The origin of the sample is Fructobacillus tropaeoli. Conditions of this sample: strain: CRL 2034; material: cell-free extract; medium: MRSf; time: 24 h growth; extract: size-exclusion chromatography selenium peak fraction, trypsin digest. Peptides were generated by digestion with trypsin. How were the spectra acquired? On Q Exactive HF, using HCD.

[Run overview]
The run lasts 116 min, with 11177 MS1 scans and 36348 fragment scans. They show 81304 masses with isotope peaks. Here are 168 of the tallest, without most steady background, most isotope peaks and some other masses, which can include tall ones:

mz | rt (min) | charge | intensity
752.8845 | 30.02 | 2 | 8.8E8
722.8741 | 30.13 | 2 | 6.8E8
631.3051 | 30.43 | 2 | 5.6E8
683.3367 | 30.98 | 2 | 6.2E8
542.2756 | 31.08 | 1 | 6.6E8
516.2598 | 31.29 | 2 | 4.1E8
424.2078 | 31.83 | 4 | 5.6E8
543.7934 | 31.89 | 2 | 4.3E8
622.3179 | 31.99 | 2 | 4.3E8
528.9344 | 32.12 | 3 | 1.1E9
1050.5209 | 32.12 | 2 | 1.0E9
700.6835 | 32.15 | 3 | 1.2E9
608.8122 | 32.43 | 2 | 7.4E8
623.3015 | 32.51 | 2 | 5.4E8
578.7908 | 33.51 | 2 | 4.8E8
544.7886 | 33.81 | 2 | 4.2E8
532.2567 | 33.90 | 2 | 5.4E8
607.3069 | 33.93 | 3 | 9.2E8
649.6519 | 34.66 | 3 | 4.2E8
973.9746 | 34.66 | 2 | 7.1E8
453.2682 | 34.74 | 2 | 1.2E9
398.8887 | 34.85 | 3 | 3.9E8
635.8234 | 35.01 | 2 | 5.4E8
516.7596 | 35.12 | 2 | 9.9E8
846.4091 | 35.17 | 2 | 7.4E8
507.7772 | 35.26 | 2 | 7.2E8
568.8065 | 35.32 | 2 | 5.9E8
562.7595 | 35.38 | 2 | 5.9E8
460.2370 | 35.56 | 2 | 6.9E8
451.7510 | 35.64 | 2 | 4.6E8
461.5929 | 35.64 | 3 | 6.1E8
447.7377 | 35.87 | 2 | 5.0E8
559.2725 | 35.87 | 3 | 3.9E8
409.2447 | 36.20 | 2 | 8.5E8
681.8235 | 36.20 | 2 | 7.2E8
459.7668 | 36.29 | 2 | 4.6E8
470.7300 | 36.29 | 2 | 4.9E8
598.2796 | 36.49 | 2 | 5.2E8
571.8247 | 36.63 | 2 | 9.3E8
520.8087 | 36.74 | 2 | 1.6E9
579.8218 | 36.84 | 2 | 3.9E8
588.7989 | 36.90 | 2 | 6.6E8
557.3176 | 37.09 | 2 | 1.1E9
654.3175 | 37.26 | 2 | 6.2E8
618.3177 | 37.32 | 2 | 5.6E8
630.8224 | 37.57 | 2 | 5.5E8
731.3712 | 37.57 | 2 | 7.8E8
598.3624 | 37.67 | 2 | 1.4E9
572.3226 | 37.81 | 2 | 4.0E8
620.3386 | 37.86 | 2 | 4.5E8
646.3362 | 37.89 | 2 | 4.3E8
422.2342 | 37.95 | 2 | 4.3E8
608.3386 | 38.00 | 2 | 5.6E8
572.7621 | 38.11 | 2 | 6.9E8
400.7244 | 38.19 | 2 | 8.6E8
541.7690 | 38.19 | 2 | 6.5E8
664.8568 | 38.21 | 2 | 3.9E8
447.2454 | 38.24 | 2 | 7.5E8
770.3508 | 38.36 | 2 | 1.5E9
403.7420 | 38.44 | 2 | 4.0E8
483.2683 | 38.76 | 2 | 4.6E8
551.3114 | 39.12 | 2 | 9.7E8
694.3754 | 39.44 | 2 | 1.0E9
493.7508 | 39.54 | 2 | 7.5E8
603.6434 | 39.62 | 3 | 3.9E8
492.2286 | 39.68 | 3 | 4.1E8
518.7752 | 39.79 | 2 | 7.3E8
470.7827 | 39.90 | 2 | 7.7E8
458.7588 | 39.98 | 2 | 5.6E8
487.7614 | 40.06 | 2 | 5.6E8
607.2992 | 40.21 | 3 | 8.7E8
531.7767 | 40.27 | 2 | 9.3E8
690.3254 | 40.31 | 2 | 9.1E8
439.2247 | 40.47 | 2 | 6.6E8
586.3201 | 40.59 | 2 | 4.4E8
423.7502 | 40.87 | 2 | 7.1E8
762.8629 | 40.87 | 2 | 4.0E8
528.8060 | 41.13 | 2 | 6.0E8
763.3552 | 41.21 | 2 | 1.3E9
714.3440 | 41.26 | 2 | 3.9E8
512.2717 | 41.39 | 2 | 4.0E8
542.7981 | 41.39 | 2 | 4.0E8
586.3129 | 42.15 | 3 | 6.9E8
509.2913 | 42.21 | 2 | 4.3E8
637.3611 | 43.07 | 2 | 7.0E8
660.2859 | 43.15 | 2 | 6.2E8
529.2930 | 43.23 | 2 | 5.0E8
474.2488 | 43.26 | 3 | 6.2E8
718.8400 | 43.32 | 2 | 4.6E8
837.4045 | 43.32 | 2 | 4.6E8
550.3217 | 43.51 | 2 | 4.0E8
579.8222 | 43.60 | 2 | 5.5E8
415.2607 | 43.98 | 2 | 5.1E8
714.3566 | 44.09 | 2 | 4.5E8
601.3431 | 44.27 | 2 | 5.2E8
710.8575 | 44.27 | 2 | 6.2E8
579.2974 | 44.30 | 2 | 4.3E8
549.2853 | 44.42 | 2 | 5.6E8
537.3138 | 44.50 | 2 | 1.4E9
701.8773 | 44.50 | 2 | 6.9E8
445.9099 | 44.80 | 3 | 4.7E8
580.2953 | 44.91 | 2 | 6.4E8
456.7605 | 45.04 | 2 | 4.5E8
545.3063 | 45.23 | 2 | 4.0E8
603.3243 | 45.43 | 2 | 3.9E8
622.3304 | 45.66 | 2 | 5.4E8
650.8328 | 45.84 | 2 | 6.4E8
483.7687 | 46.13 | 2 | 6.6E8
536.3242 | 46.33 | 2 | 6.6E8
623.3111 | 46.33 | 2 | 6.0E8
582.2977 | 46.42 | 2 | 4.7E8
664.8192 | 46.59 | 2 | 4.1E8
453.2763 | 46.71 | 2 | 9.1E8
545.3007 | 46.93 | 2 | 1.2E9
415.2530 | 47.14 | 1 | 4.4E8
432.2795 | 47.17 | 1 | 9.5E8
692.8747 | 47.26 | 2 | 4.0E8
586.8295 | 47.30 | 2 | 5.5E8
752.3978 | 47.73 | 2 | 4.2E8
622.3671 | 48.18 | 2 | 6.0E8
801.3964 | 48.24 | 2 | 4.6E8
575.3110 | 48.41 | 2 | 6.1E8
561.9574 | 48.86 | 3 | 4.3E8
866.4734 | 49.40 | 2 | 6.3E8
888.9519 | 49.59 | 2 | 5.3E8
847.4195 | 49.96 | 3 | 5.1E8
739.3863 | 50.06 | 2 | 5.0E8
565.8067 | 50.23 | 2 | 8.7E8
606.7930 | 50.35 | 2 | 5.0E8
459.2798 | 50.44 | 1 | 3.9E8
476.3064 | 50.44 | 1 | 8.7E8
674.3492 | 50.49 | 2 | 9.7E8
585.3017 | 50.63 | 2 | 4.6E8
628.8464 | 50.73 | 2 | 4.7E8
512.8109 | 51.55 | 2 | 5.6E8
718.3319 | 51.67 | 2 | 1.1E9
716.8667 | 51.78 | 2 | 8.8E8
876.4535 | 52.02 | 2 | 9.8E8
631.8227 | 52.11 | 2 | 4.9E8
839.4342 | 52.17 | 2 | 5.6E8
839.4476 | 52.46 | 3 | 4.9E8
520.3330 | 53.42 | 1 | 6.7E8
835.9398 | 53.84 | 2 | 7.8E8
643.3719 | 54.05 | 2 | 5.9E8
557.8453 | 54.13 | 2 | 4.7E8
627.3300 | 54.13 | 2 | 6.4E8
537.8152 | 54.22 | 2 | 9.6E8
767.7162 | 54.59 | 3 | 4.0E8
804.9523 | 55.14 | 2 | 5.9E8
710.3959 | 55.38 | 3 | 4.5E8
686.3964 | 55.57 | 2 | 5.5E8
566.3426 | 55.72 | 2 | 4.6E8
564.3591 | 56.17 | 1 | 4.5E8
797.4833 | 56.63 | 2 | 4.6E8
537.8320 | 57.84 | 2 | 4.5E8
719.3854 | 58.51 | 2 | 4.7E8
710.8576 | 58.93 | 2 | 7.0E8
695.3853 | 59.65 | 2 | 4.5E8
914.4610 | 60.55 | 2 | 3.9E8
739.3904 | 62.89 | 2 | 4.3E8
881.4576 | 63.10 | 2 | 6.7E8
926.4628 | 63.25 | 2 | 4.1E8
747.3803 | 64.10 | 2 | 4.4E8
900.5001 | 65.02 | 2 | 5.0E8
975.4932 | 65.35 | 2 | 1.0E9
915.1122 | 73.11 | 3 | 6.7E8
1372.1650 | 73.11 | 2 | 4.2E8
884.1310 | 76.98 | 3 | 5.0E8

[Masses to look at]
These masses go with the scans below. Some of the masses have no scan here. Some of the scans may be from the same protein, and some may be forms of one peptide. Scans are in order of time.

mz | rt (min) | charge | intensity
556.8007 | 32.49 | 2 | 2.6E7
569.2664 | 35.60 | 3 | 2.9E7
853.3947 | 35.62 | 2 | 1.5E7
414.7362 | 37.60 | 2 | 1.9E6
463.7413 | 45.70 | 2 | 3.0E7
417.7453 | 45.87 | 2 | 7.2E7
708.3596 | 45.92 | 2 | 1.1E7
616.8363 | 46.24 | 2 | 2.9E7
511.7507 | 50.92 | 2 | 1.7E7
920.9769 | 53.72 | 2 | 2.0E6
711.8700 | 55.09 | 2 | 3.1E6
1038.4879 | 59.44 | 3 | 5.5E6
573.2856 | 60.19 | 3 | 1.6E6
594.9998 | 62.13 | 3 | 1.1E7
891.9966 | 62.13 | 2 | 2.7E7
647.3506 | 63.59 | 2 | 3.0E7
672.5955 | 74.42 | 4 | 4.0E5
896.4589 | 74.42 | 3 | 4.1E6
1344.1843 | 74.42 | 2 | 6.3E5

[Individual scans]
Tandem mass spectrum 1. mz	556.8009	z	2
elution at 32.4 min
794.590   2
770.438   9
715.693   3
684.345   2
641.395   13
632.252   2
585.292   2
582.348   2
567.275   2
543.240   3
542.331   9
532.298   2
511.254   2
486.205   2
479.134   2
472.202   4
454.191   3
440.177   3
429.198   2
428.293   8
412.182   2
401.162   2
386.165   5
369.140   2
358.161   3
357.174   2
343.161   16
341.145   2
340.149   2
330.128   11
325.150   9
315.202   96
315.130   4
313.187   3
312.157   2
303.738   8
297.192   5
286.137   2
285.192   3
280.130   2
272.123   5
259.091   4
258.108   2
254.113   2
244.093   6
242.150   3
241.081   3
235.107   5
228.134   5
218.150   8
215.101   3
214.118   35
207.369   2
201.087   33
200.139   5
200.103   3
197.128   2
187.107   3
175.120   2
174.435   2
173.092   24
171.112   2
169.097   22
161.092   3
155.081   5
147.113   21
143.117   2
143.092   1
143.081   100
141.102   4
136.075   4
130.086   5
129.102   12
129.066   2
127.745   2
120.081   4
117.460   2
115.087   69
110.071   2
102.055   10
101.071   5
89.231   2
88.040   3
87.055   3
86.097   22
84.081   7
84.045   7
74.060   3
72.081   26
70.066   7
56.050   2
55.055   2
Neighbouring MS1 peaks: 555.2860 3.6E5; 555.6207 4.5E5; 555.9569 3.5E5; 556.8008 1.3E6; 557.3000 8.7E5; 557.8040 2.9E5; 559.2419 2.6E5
What each peak is:
  147.113 y_1+
  218.150 y_2+
  315.202 y_3+
  542.331 y_5+
  641.395 y_6+
  770.438 y_7+
  143.081 b_2+
  214.118 b_3+
  343.161 b_4+
  472.202 b_5+
  129.102 y_1-H2O+
  130.086 y_1-NH3+
  200.139 y_2-H2O+
  297.192 y_3-H2O+
  325.150 b_4-H2O+
  454.191 b_5-H2O+
  115.087 a_2+
  141.102 int. PA-CO
  169.097 int. PA
  173.092 int. AE-CO
  201.087 int. AE
  228.134 int. NI
  241.081 int. EE-H2O
  254.113 int. AAE-H2O
  259.091 int. EE
  272.123 int. AAE
  330.128 int. AEE
  340.149 int. EEV-H2O
  358.161 int. EEV
  429.198 int. AEEV
  70.066 imm. P
  72.081 imm. V
  84.045 imm. E-H2O
  84.081 imm. K-NH3
  86.097 imm. L/I
  87.055 imm. N
  102.055 imm. E
Leading candidate: AAAEEVNIPAK
Certainty: 99%
Other candidates: none found

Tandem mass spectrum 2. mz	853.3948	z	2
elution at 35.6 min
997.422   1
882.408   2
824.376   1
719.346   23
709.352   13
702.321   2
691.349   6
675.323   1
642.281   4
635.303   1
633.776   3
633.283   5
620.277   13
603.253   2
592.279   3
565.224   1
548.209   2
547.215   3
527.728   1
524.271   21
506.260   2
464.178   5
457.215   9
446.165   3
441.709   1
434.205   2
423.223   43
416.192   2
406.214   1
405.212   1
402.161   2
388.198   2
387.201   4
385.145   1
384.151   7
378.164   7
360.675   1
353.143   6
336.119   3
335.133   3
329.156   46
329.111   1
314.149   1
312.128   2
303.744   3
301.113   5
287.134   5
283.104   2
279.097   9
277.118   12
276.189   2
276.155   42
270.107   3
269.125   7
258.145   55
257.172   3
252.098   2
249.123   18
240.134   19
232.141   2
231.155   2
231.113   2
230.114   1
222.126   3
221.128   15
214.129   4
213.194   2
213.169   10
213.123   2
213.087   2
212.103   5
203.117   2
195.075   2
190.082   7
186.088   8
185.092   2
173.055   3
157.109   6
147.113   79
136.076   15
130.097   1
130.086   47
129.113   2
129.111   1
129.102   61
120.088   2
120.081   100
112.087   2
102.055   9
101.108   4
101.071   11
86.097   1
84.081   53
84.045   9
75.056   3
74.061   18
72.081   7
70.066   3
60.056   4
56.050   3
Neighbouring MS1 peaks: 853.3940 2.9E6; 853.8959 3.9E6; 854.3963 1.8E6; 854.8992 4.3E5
What each peak is:
  147.113 y_1+
  276.155 y_2+
  423.223 y_3+
  524.271 y_4+
  709.352 y_6+
  824.376 y_7+
  214.129 b_2+
  329.156 b_3+
  457.215 b_4+
  620.277 b_5+
  719.346 b_6+
  882.408 b_7+
  441.709 b_7++
  527.728 b_9++
  642.281 b_11++
  129.102 y_1-H2O+
  130.086 y_1-NH3+
  258.145 y_2-H2O+
  405.212 y_3-H2O+
  506.260 y_4-H2O+
  635.303 y_5-NH3+
  312.128 b_3-NH3+
  603.253 b_5-NH3+
  702.321 b_6-NH3+
  633.283 b_11-H2O++
  633.776 b_11-NH3++
  129.113 a_1+
  592.279 a_5+
  691.349 a_6+
  173.055 int. GD
  186.088 int. GQ
  212.103 int. QT-H2O
  221.128 int. TF-CO
  230.114 int. QT
  231.113 int. TF-H2O
  249.123 int. TF
  269.125 int. GQT-H2O
  277.118 int. FE
  279.097 int. YD
  287.134 int. GQT
  301.113 int. GDQ
  336.119 int. YDG
  378.164 int. VYD
  402.161 int. DGQT
  434.205 int. GQTF
  464.178 int. GDQY
  72.081 imm. V
  74.061 imm. T
  84.045 imm. E-H2O
  84.081 imm. K-NH3
  101.071 imm. Q
  101.108 imm. K
  102.055 imm. E
  112.087 imm. R-NH3
  120.081 imm. F
  136.076 imm. Y
Leading candidate: RGDQYVYDGQTFEK
Certainty: 99%
Other candidates: none found

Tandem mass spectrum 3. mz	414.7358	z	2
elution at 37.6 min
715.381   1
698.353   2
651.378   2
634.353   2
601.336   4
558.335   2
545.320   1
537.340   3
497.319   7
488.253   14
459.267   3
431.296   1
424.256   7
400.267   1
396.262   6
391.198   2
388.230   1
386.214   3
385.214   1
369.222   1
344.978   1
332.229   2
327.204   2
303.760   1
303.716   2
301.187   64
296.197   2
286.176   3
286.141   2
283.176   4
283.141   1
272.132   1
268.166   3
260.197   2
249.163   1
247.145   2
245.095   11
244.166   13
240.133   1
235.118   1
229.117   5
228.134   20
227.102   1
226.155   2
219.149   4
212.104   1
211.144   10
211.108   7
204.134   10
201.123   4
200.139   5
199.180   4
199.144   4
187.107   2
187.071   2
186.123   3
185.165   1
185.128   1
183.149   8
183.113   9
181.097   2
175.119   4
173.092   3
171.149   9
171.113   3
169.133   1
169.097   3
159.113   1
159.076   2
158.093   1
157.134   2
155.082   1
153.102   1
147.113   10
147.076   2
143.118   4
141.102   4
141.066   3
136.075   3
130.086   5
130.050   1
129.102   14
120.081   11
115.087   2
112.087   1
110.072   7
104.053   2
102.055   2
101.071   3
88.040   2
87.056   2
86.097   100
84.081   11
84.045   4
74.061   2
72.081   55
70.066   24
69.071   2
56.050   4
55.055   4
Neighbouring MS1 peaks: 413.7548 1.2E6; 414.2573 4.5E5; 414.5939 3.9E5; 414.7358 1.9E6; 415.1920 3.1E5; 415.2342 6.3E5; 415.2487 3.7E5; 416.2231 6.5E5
What each peak is:
  147.113 y_1+
  244.166 y_2+
  391.198 y_3+
  488.253 y_4+
  601.336 y_5+
  715.381 y_6+
  228.134 b_2+
  129.102 y_1-H2O+
  130.086 y_1-NH3+
  226.155 y_2-H2O+
  327.204 y_3-CH4SO+
  424.256 y_4-CH4SO+
  537.340 y_5-CH4SO+
  651.378 y_6-CH4SO+
  698.353 y_6-NH3+
  211.108 b_2-NH3+
  200.139 a_2+
  70.066 imm. P
  84.081 imm. K-NH3
  86.097 imm. L/I
  87.056 imm. N
  104.053 imm. M
Leading candidate: LNLPM(+15.99)PK
Certainty: 99%
Other candidates: none found

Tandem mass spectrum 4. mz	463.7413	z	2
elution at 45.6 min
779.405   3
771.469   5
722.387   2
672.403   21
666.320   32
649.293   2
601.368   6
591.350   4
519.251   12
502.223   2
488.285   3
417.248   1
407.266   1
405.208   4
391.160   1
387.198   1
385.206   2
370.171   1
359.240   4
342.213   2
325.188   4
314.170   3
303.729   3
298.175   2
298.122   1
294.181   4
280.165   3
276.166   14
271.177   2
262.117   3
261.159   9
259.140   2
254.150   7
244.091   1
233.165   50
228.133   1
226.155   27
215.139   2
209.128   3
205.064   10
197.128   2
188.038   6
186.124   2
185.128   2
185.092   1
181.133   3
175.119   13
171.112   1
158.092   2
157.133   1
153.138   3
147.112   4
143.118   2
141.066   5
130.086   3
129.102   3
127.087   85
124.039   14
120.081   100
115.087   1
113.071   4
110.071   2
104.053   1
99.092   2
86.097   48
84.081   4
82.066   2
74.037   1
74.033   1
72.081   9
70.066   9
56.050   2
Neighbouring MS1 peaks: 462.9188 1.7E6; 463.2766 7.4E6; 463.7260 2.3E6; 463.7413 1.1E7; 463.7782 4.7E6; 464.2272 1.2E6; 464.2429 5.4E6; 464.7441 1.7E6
What each peak is:
  175.119 y_1+
  276.166 y_2+
  405.208 y_3+
  519.251 y_4+
  666.320 y_5+
  779.405 y_6+
  261.159 b_2+
  158.092 y_1-NH3+
  259.140 y_2-NH3+
  387.198 y_3-H2O+
  502.223 y_4-NH3+
  649.293 y_5-NH3+
  233.165 a_2+
  244.091 int. NE
  262.117 int. FN
  391.160 int. FNE
  86.097 imm. L/I
  120.081 imm. F
Leading candidate: FLFNETR
Certainty: 99%
Other candidates: none found

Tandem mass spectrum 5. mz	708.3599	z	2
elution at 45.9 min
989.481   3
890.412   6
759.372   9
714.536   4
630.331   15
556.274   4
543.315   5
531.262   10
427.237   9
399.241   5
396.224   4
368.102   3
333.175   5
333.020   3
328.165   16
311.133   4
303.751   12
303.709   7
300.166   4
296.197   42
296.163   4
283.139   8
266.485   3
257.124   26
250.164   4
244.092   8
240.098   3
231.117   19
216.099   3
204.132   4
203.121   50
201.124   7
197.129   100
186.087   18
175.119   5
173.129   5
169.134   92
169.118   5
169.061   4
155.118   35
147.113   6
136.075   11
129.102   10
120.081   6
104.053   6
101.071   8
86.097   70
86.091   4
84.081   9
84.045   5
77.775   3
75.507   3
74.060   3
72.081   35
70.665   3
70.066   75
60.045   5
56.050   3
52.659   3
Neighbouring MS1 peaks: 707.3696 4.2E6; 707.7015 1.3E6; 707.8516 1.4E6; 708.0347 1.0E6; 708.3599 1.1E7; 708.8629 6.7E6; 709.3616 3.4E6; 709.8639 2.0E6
What each peak is:
  175.119 y_1+
  531.262 y_4+
  630.331 y_5+
  759.372 y_6+
  890.412 y_7+
  989.481 y_8+
  231.117 b_2+
  328.165 b_3+
  427.237 b_4+
  203.121 a_2+
  399.241 a_4+
  296.197 int. PVV
  70.066 imm. P
  72.081 imm. V
  84.045 imm. E-H2O
  101.071 imm. Q
  104.053 imm. M
Leading candidate: VMPVVMEVNQNR
Certainty: 95%
Other candidates: none found

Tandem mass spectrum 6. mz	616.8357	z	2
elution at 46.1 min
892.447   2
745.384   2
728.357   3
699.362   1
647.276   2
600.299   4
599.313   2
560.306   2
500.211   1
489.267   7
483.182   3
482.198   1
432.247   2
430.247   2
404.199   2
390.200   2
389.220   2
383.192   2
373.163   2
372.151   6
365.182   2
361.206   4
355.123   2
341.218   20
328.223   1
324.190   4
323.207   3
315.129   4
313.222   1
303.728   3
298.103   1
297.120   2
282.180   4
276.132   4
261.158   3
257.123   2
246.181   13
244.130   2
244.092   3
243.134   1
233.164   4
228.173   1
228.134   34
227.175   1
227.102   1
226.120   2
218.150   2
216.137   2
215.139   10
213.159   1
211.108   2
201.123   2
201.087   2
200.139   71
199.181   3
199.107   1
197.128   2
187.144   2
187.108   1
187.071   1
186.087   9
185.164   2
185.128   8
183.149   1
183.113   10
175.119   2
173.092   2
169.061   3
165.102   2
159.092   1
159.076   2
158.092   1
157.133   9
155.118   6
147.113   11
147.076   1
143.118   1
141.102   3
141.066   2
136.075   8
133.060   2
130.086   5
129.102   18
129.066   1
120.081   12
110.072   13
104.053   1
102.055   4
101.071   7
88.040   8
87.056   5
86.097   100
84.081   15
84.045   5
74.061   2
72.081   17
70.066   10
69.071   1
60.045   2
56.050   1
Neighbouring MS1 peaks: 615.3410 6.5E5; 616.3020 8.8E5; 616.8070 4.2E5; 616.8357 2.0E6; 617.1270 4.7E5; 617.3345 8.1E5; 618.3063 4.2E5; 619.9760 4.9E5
What each peak is:
  147.113 y_1+
  246.181 y_2+
  361.206 y_3+
  432.247 y_4+
  489.267 y_5+
  745.384 y_7+
  892.447 y_8+
  228.134 b_2+
  341.218 b_3+
  129.102 y_1-H2O+
  130.086 y_1-NH3+
  600.299 y_6-NH3+
  728.357 y_7-NH3+
  211.108 b_2-NH3+
  323.207 b_3-H2O+
  324.190 b_3-NH3+
  599.313 b_5-NH3+
  87.056 a_1+
  200.139 a_2+
  313.222 a_3+
  129.066 int. GA
  158.092 int. QG-CO
  159.076 int. AD-CO
  186.087 int. QG
  187.071 int. AD
  199.181 int. LL-CO
  227.175 int. LL
  233.164 int. LF-CO
  244.092 int. GAD
  257.123 int. QQ
  261.158 int. LF
  276.132 int. FQ
  372.151 int. QGAD
  389.220 int. LFQ
  72.081 imm. V
  84.045 imm. Q-NH3
  84.081 imm. K-NH3
  86.097 imm. L/I
  88.040 imm. D
  101.071 imm. Q
  120.081 imm. F
Leading candidate: NLLFQQGADVK
Certainty: 99%
Other candidates: none found

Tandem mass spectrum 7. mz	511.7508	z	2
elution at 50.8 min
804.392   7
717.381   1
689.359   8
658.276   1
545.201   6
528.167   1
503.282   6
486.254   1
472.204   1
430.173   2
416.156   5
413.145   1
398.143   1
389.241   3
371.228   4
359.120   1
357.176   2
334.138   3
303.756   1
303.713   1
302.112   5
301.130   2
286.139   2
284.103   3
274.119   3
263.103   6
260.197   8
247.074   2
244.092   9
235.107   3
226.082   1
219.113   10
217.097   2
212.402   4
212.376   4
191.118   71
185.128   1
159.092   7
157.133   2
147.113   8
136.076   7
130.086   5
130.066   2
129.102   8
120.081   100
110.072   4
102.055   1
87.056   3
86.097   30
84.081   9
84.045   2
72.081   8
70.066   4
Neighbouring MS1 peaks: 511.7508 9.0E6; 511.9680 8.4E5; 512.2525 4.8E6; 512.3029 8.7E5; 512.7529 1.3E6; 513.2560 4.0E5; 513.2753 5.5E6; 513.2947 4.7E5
What each peak is:
  147.113 y_1+
  260.197 y_2+
  389.241 y_3+
  503.282 y_4+
  689.359 y_5+
  804.392 y_6+
  219.113 b_2+
  334.138 b_3+
  129.102 y_1-H2O+
  130.086 y_1-NH3+
  371.228 y_3-H2O+
  486.254 y_4-NH3+
  191.118 a_2+
  226.082 int. NE-H2O
  235.107 int. FD-CO
  244.092 int. NE
  263.103 int. FD
  274.119 int. DW-CO
  301.130 int. WN
  302.112 int. DW
  357.176 int. NEL
  416.156 int. DWN
  430.173 int. WNE
  545.201 int. DWNE
  84.045 imm. E-H2O
  84.081 imm. K-NH3
  86.097 imm. L/I
  87.056 imm. N
  102.055 imm. E
  120.081 imm. F
  159.092 imm. W
Leading candidate: AFDWNELK
Certainty: 99%
Other candidates: none found

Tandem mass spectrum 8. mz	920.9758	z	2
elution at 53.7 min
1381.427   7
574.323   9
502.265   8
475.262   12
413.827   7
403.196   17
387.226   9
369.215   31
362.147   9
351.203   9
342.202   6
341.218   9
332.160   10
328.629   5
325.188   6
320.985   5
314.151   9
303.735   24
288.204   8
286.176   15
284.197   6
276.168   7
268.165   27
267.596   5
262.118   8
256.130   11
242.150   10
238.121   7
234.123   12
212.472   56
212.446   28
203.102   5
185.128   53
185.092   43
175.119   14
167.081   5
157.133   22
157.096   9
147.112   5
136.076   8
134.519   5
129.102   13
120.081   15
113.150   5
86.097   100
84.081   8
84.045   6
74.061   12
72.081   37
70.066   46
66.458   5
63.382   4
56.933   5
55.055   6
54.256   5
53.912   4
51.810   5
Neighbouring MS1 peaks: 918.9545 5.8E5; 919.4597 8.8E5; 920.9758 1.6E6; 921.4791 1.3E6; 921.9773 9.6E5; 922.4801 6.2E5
What each peak is:
  175.119 y_1+
  276.168 y_2+
  475.262 y_4+
  574.323 y_5+
  185.128 b_2+
  286.176 b_3+
  387.226 b_4+
  268.165 b_3-H2O+
  369.215 b_4-H2O+
  157.133 a_2+
  157.096 int. PS-CO
  167.081 int. PS-H2O
  185.092 int. PS
  203.102 int. TT
  314.151 int. PSF-H2O
  332.160 int. PSF
  403.196 int. PSFA
  502.265 int. PSFAV
  70.066 imm. P
  72.081 imm. V
  74.061 imm. T
  84.045 imm. E-H2O
  86.097 imm. L/I
  120.081 imm. F
  136.076 imm. Y
Leading candidate: IATTPSFAVESYVAQTR
Certainty: 80%
Other candidates: none found

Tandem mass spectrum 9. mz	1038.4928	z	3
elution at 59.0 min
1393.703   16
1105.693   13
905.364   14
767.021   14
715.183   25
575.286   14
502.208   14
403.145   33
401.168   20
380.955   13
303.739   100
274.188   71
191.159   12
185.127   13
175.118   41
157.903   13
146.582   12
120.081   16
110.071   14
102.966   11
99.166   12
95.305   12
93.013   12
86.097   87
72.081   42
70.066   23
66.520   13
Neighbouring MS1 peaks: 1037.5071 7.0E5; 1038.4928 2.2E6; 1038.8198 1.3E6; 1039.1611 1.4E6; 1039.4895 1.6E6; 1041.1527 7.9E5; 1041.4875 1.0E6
What each peak is: no ion series assigned
Leading candidate: unknown

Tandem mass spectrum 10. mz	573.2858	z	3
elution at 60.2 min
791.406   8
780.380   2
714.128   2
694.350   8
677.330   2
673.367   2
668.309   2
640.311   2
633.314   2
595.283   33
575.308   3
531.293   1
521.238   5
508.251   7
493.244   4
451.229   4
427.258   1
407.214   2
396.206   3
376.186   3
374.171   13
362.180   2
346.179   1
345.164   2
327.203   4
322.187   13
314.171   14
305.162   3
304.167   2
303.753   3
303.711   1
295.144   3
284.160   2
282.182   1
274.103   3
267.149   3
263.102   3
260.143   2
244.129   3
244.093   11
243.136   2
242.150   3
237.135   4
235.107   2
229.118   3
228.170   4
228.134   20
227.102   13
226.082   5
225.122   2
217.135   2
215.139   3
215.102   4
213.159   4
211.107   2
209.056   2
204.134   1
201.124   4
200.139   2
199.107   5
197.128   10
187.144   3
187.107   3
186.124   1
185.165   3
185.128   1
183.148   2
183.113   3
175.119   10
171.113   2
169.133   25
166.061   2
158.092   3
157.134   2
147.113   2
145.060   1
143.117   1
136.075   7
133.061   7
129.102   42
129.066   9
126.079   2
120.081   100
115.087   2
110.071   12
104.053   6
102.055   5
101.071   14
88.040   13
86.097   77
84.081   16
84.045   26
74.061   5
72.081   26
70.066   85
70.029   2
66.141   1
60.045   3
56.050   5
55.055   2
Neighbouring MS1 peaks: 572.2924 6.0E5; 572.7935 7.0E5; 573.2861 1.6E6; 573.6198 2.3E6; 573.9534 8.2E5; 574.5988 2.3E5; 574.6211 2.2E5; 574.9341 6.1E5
What each peak is:
  175.119 y_1+
  322.187 y_2+
  451.229 y_3+
  508.251 y_4+
  595.283 y_5+
  694.350 y_6+
  791.406 y_7+
  396.206 y_7++
  260.143 b_2+
  633.314 b_5+
  780.380 b_6+
  158.092 y_1-NH3+
  305.162 y_2-NH3+
  677.330 y_6-NH3+
  235.107 b_4-NH3++
  244.129 int. VSG
  274.103 int. SGE
  284.160 int. PVS
  374.171 int. PEF
  521.238 int. PEFF
  668.309 int. PEFFF
  60.045 imm. S
  70.066 imm. P
  72.081 imm. V
  84.045 imm. E-H2O
  84.081 imm. K-NH3
  102.055 imm. E
  104.053 imm. M
  120.081 imm. F
Leading candidate: MKPEFFFPVSGEFR
Certainty: 99%
Other candidates: none found

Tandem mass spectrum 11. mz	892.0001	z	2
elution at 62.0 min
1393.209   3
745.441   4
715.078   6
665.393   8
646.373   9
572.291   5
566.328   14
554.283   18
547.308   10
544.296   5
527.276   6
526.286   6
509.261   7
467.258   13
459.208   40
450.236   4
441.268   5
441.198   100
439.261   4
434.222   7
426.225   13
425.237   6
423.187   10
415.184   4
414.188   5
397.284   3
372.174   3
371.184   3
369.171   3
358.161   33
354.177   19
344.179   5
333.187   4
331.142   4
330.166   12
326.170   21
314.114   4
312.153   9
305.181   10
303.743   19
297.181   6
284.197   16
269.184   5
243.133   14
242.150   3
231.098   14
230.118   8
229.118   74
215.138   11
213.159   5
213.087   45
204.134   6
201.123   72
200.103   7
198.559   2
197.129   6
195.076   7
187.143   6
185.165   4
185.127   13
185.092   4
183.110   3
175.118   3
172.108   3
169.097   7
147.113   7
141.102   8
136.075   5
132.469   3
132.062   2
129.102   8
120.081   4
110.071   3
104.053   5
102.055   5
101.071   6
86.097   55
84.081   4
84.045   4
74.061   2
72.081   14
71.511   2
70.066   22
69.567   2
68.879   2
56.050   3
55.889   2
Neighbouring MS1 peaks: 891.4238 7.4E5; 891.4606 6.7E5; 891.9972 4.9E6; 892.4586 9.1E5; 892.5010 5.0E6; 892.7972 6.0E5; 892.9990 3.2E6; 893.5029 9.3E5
What each peak is:
  147.113 y_1+
  204.134 y_2+
  305.181 y_3+
  434.222 y_4+
  547.308 y_5+
  646.373 y_6+
  745.441 y_7+
  229.118 b_2+
  358.161 b_3+
  459.208 b_4+
  572.291 b_5+
  129.102 y_1-H2O+
  441.198 b_4-H2O+
  554.283 b_5-H2O+
  201.123 a_2+
  330.166 a_3+
  544.296 a_5+
  141.102 int. PA-CO
  169.097 int. PA
  185.165 int. IV-CO
  187.143 int. TL-CO
  197.129 int. TL-H2O
  213.087 int. ET-H2O
  213.159 int. IV
  215.138 int. TL
  231.098 int. ET
  242.150 int. QI
  243.133 int. LE
  326.170 int. LET-H2O
  344.179 int. LET
  354.177 int. PAGQ
  441.268 int. VVLE
  467.258 int. PAGQI
  566.328 int. PAGQIV
  70.066 imm. P
  72.081 imm. V
  74.061 imm. T
  84.045 imm. E-H2O
  84.081 imm. K-NH3
  86.097 imm. L/I
  101.071 imm. Q
  102.055 imm. E
Leading candidate: DLETLPAGQIVVLETGK
Certainty: 99%
Other candidates: none found

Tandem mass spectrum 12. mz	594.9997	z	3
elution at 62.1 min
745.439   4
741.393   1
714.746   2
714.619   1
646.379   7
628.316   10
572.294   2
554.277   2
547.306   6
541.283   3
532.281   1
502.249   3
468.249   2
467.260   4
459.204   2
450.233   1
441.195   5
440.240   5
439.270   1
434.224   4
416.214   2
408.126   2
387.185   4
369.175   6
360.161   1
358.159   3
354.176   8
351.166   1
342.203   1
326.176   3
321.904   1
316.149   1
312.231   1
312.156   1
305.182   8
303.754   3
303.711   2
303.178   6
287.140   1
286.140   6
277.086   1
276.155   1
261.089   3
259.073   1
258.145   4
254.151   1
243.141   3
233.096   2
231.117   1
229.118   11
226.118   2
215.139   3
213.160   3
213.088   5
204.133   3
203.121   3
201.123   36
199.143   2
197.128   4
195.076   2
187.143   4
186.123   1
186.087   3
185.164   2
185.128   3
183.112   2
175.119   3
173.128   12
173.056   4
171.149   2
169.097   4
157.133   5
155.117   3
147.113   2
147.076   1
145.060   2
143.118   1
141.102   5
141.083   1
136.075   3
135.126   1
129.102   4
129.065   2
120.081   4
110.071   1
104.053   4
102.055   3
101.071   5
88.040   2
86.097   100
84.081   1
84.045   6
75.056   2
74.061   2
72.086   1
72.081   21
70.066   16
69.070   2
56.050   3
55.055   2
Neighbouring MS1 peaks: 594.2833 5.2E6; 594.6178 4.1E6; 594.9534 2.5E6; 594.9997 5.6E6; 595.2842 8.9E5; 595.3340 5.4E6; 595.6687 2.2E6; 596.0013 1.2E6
The same neutral mass as scan 11, in a different charge state and at about the same time. The peaks in common include that scan's b_5+, y_1+, y_2+, y_3+, y_4+, y_5+, y_6+ and y_7+.
What each peak is:
  147.113 y_1+
  74.061 y_1++
  204.133 y_2+
  305.182 y_3+
  434.224 y_4+
  547.306 y_5+
  646.379 y_6+
  745.439 y_7+
  229.118 b_2+
  358.159 b_3+
  459.204 b_4+
  572.294 b_5+
  129.102 y_1-H2O+
  186.123 y_2-H2O+
  416.214 y_4-H2O+
  441.195 b_4-H2O+
  554.277 b_5-H2O+
  88.040 a_1+
  201.123 a_2+
  129.065 int. AG
  141.102 int. PA-CO
  169.097 int. PA
  171.149 int. VV-CO
  185.164 int. IV-CO
  186.087 int. GQ
  187.143 int. TL-CO
  197.128 int. TL-H2O
  199.143 int. VV
  213.160 int. IV
  215.139 int. TL
  226.118 int. PAG
  342.203 int. VLE
  354.176 int. PAGQ
  467.260 int. PAGQI
  70.066 imm. P
  72.081 imm. V
  84.045 imm. E-H2O
  84.081 imm. K-NH3
  86.097 imm. L/I
  101.071 imm. Q
  102.055 imm. E
Leading candidate: DLETLPAGQIVVLETGK
Certainty: 99%
Other candidates: none found
Probable co-eluting peptide: DGLTVM(+15.99)EMFISTHGAR [z=3] - b_2+ 173.056, y_1+ 175.119, b_3+ 286.140, y_3+ 303.178, b_4+ 387.185, y_5+ 541.283, y_6+ 628.316

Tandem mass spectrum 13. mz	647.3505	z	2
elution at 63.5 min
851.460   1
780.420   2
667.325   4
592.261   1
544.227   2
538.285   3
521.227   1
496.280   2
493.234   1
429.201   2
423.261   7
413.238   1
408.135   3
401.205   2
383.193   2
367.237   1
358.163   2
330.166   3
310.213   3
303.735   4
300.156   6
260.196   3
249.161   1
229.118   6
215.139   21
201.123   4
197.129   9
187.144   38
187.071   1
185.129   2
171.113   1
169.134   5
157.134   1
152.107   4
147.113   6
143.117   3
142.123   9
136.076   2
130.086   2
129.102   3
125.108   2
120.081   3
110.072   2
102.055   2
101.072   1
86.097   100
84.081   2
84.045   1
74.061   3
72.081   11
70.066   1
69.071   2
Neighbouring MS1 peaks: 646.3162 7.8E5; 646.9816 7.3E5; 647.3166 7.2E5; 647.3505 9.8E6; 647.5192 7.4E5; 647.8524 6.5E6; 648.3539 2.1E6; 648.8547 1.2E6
What each peak is:
  147.113 y_1+
  260.196 y_2+
  423.261 y_3+
  538.285 y_4+
  667.325 y_5+
  780.420 y_6+
  851.460 y_7+
  215.139 b_2+
  129.102 y_1-H2O+
  130.086 y_1-NH3+
  197.129 b_2-H2O+
  310.213 b_3-H2O+
  496.280 b_5-H2O+
  187.144 a_2+
  157.134 int. AI-CO
  185.129 int. AI
  187.071 int. DA
  201.123 int. ID-CO
  229.118 int. ID
  300.156 int. IDA
  330.166 int. TID
  358.163 int. IED
  401.205 int. TIDA
  413.238 int. IDAI
  429.201 int. DAIE
  521.227 int. IEDY
  74.061 imm. T
  84.045 imm. E-H2O
  84.081 imm. K-NH3
  86.097 imm. L/I
  102.055 imm. E
  136.076 imm. Y
Leading candidate: LTIDAIEDYLK
Certainty: 99%
Other candidates: none found

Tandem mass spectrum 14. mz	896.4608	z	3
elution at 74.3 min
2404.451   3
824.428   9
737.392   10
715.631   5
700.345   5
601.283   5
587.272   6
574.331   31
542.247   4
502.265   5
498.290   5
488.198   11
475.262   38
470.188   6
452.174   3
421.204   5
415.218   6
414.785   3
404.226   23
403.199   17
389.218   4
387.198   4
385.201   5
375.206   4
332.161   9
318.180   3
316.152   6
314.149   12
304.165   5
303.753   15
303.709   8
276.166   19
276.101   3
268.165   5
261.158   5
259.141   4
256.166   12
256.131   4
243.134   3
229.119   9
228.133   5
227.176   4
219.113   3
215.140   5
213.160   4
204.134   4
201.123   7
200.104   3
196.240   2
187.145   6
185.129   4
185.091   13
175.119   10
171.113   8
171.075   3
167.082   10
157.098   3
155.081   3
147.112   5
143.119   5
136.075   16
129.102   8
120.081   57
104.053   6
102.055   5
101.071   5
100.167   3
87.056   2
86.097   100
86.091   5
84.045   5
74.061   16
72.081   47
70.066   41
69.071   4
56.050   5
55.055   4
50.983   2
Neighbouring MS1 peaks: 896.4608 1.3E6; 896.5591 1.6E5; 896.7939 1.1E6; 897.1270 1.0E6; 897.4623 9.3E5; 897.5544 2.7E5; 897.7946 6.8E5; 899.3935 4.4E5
What each peak is:
  175.119 y_1+
  276.166 y_2+
  404.226 y_3+
  475.262 y_4+
  574.331 y_5+
  737.392 y_6+
  824.428 y_7+
  171.113 b_2+
  488.198 b_5+
  601.283 b_6+
  700.345 b_7+
  259.141 y_2-NH3+
  387.198 y_3-NH3+
  470.188 b_5-H2O+
  143.119 a_2+
  157.098 int. PS-CO
  167.082 int. PS-H2O
  185.091 int. PS
  185.129 int. IA
  200.104 int. AQ
  201.123 int. DL-CO
  213.160 int. LV
  219.113 int. FA
  229.119 int. DL
  261.158 int. FI
  314.149 int. PSF-H2O
  316.152 int. SDL
  318.180 int. FAV
  332.161 int. PSF
  403.199 int. PSFA
  415.218 int. SDLV
  502.265 int. PSFAV
  70.066 imm. P
  72.081 imm. V
  74.061 imm. T
  84.045 imm. E-H2O
  86.097 imm. L/I
  101.071 imm. Q
  102.055 imm. E
  120.081 imm. F
  136.075 imm. Y
Leading candidate: LGDSDLVFIATTPSFAVESYVAQTR
Certainty: 90%
Other candidates: none found

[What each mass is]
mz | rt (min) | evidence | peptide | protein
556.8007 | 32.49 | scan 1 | AAAEEVNIPAK | mRNA degradation ribonuclease J1/J2 (RnjA) (A0ABN9YNI2)
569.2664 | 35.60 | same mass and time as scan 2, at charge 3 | RGDQYVYDGQTFEK | mRNA degradation ribonuclease J1/J2 (RnjA) (A0ABN9YNI2)
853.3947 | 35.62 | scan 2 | RGDQYVYDGQTFEK | mRNA degradation ribonuclease J1/J2 (RnjA) (A0ABN9YNI2)
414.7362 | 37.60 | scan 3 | LNLPM(+15.99)PK | mRNA degradation ribonuclease J1/J2 (RnjA) (A0ABN9YNI2)
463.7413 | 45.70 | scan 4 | FLFNETR | mRNA degradation ribonuclease J1/J2 (RnjA) (A0ABN9YNI2)
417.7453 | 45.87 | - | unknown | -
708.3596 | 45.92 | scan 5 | VMPVVMEVNQNR | mRNA degradation ribonuclease J1/J2 (RnjA) (A0ABN9YNI2)
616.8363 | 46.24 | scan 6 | NLLFQQGADVK | mRNA degradation ribonuclease J1/J2 (RnjA) (A0ABN9YNI2)
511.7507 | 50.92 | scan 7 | AFDWNELK | mRNA degradation ribonuclease J1/J2 (RnjA) (A0ABN9YNI2)
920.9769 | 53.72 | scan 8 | IATTPSFAVESYVAQTR (uncertain) | mRNA degradation ribonuclease J1/J2 (RnjA) (A0ABN9YNI2), if the peptide is right
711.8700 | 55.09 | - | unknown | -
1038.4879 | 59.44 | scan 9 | unknown | -
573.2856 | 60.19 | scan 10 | MKPEFFFPVSGEFR | mRNA degradation ribonuclease J1/J2 (RnjA) (A0ABN9YNI2)
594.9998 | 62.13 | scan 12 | DLETLPAGQIVVLETGK | mRNA degradation ribonuclease J1/J2 (RnjA) (A0ABN9YNI2)
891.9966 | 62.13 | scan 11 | DLETLPAGQIVVLETGK | mRNA degradation ribonuclease J1/J2 (RnjA) (A0ABN9YNI2)
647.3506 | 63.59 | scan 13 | LTIDAIEDYLK | mRNA degradation ribonuclease J1/J2 (RnjA) (A0ABN9YNI2)
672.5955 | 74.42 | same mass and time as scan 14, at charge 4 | LGDSDLVFIATTPSFAVESYVAQTR | mRNA degradation ribonuclease J1/J2 (RnjA) (A0ABN9YNI2)
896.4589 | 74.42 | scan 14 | LGDSDLVFIATTPSFAVESYVAQTR | mRNA degradation ribonuclease J1/J2 (RnjA) (A0ABN9YNI2)
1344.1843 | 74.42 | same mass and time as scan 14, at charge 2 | LGDSDLVFIATTPSFAVESYVAQTR | mRNA degradation ribonuclease J1/J2 (RnjA) (A0ABN9YNI2)

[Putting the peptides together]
- Scans 1, 2, 3, 4, 5, 6, 7, 10, 11, 12, 13 and 14: 11 peptides of mRNA degradation ribonuclease J1/J2 (RnjA) (R53137_KAKDMLNK_00523, A0ABN9YNI2). These scans cover residues 271-277, 286-302, 323-358, 382-395, 402-412, 419-432, 508-518, 522-529, 539-545 and 550-561 of its 633 residues. Scan 8 may belong here too.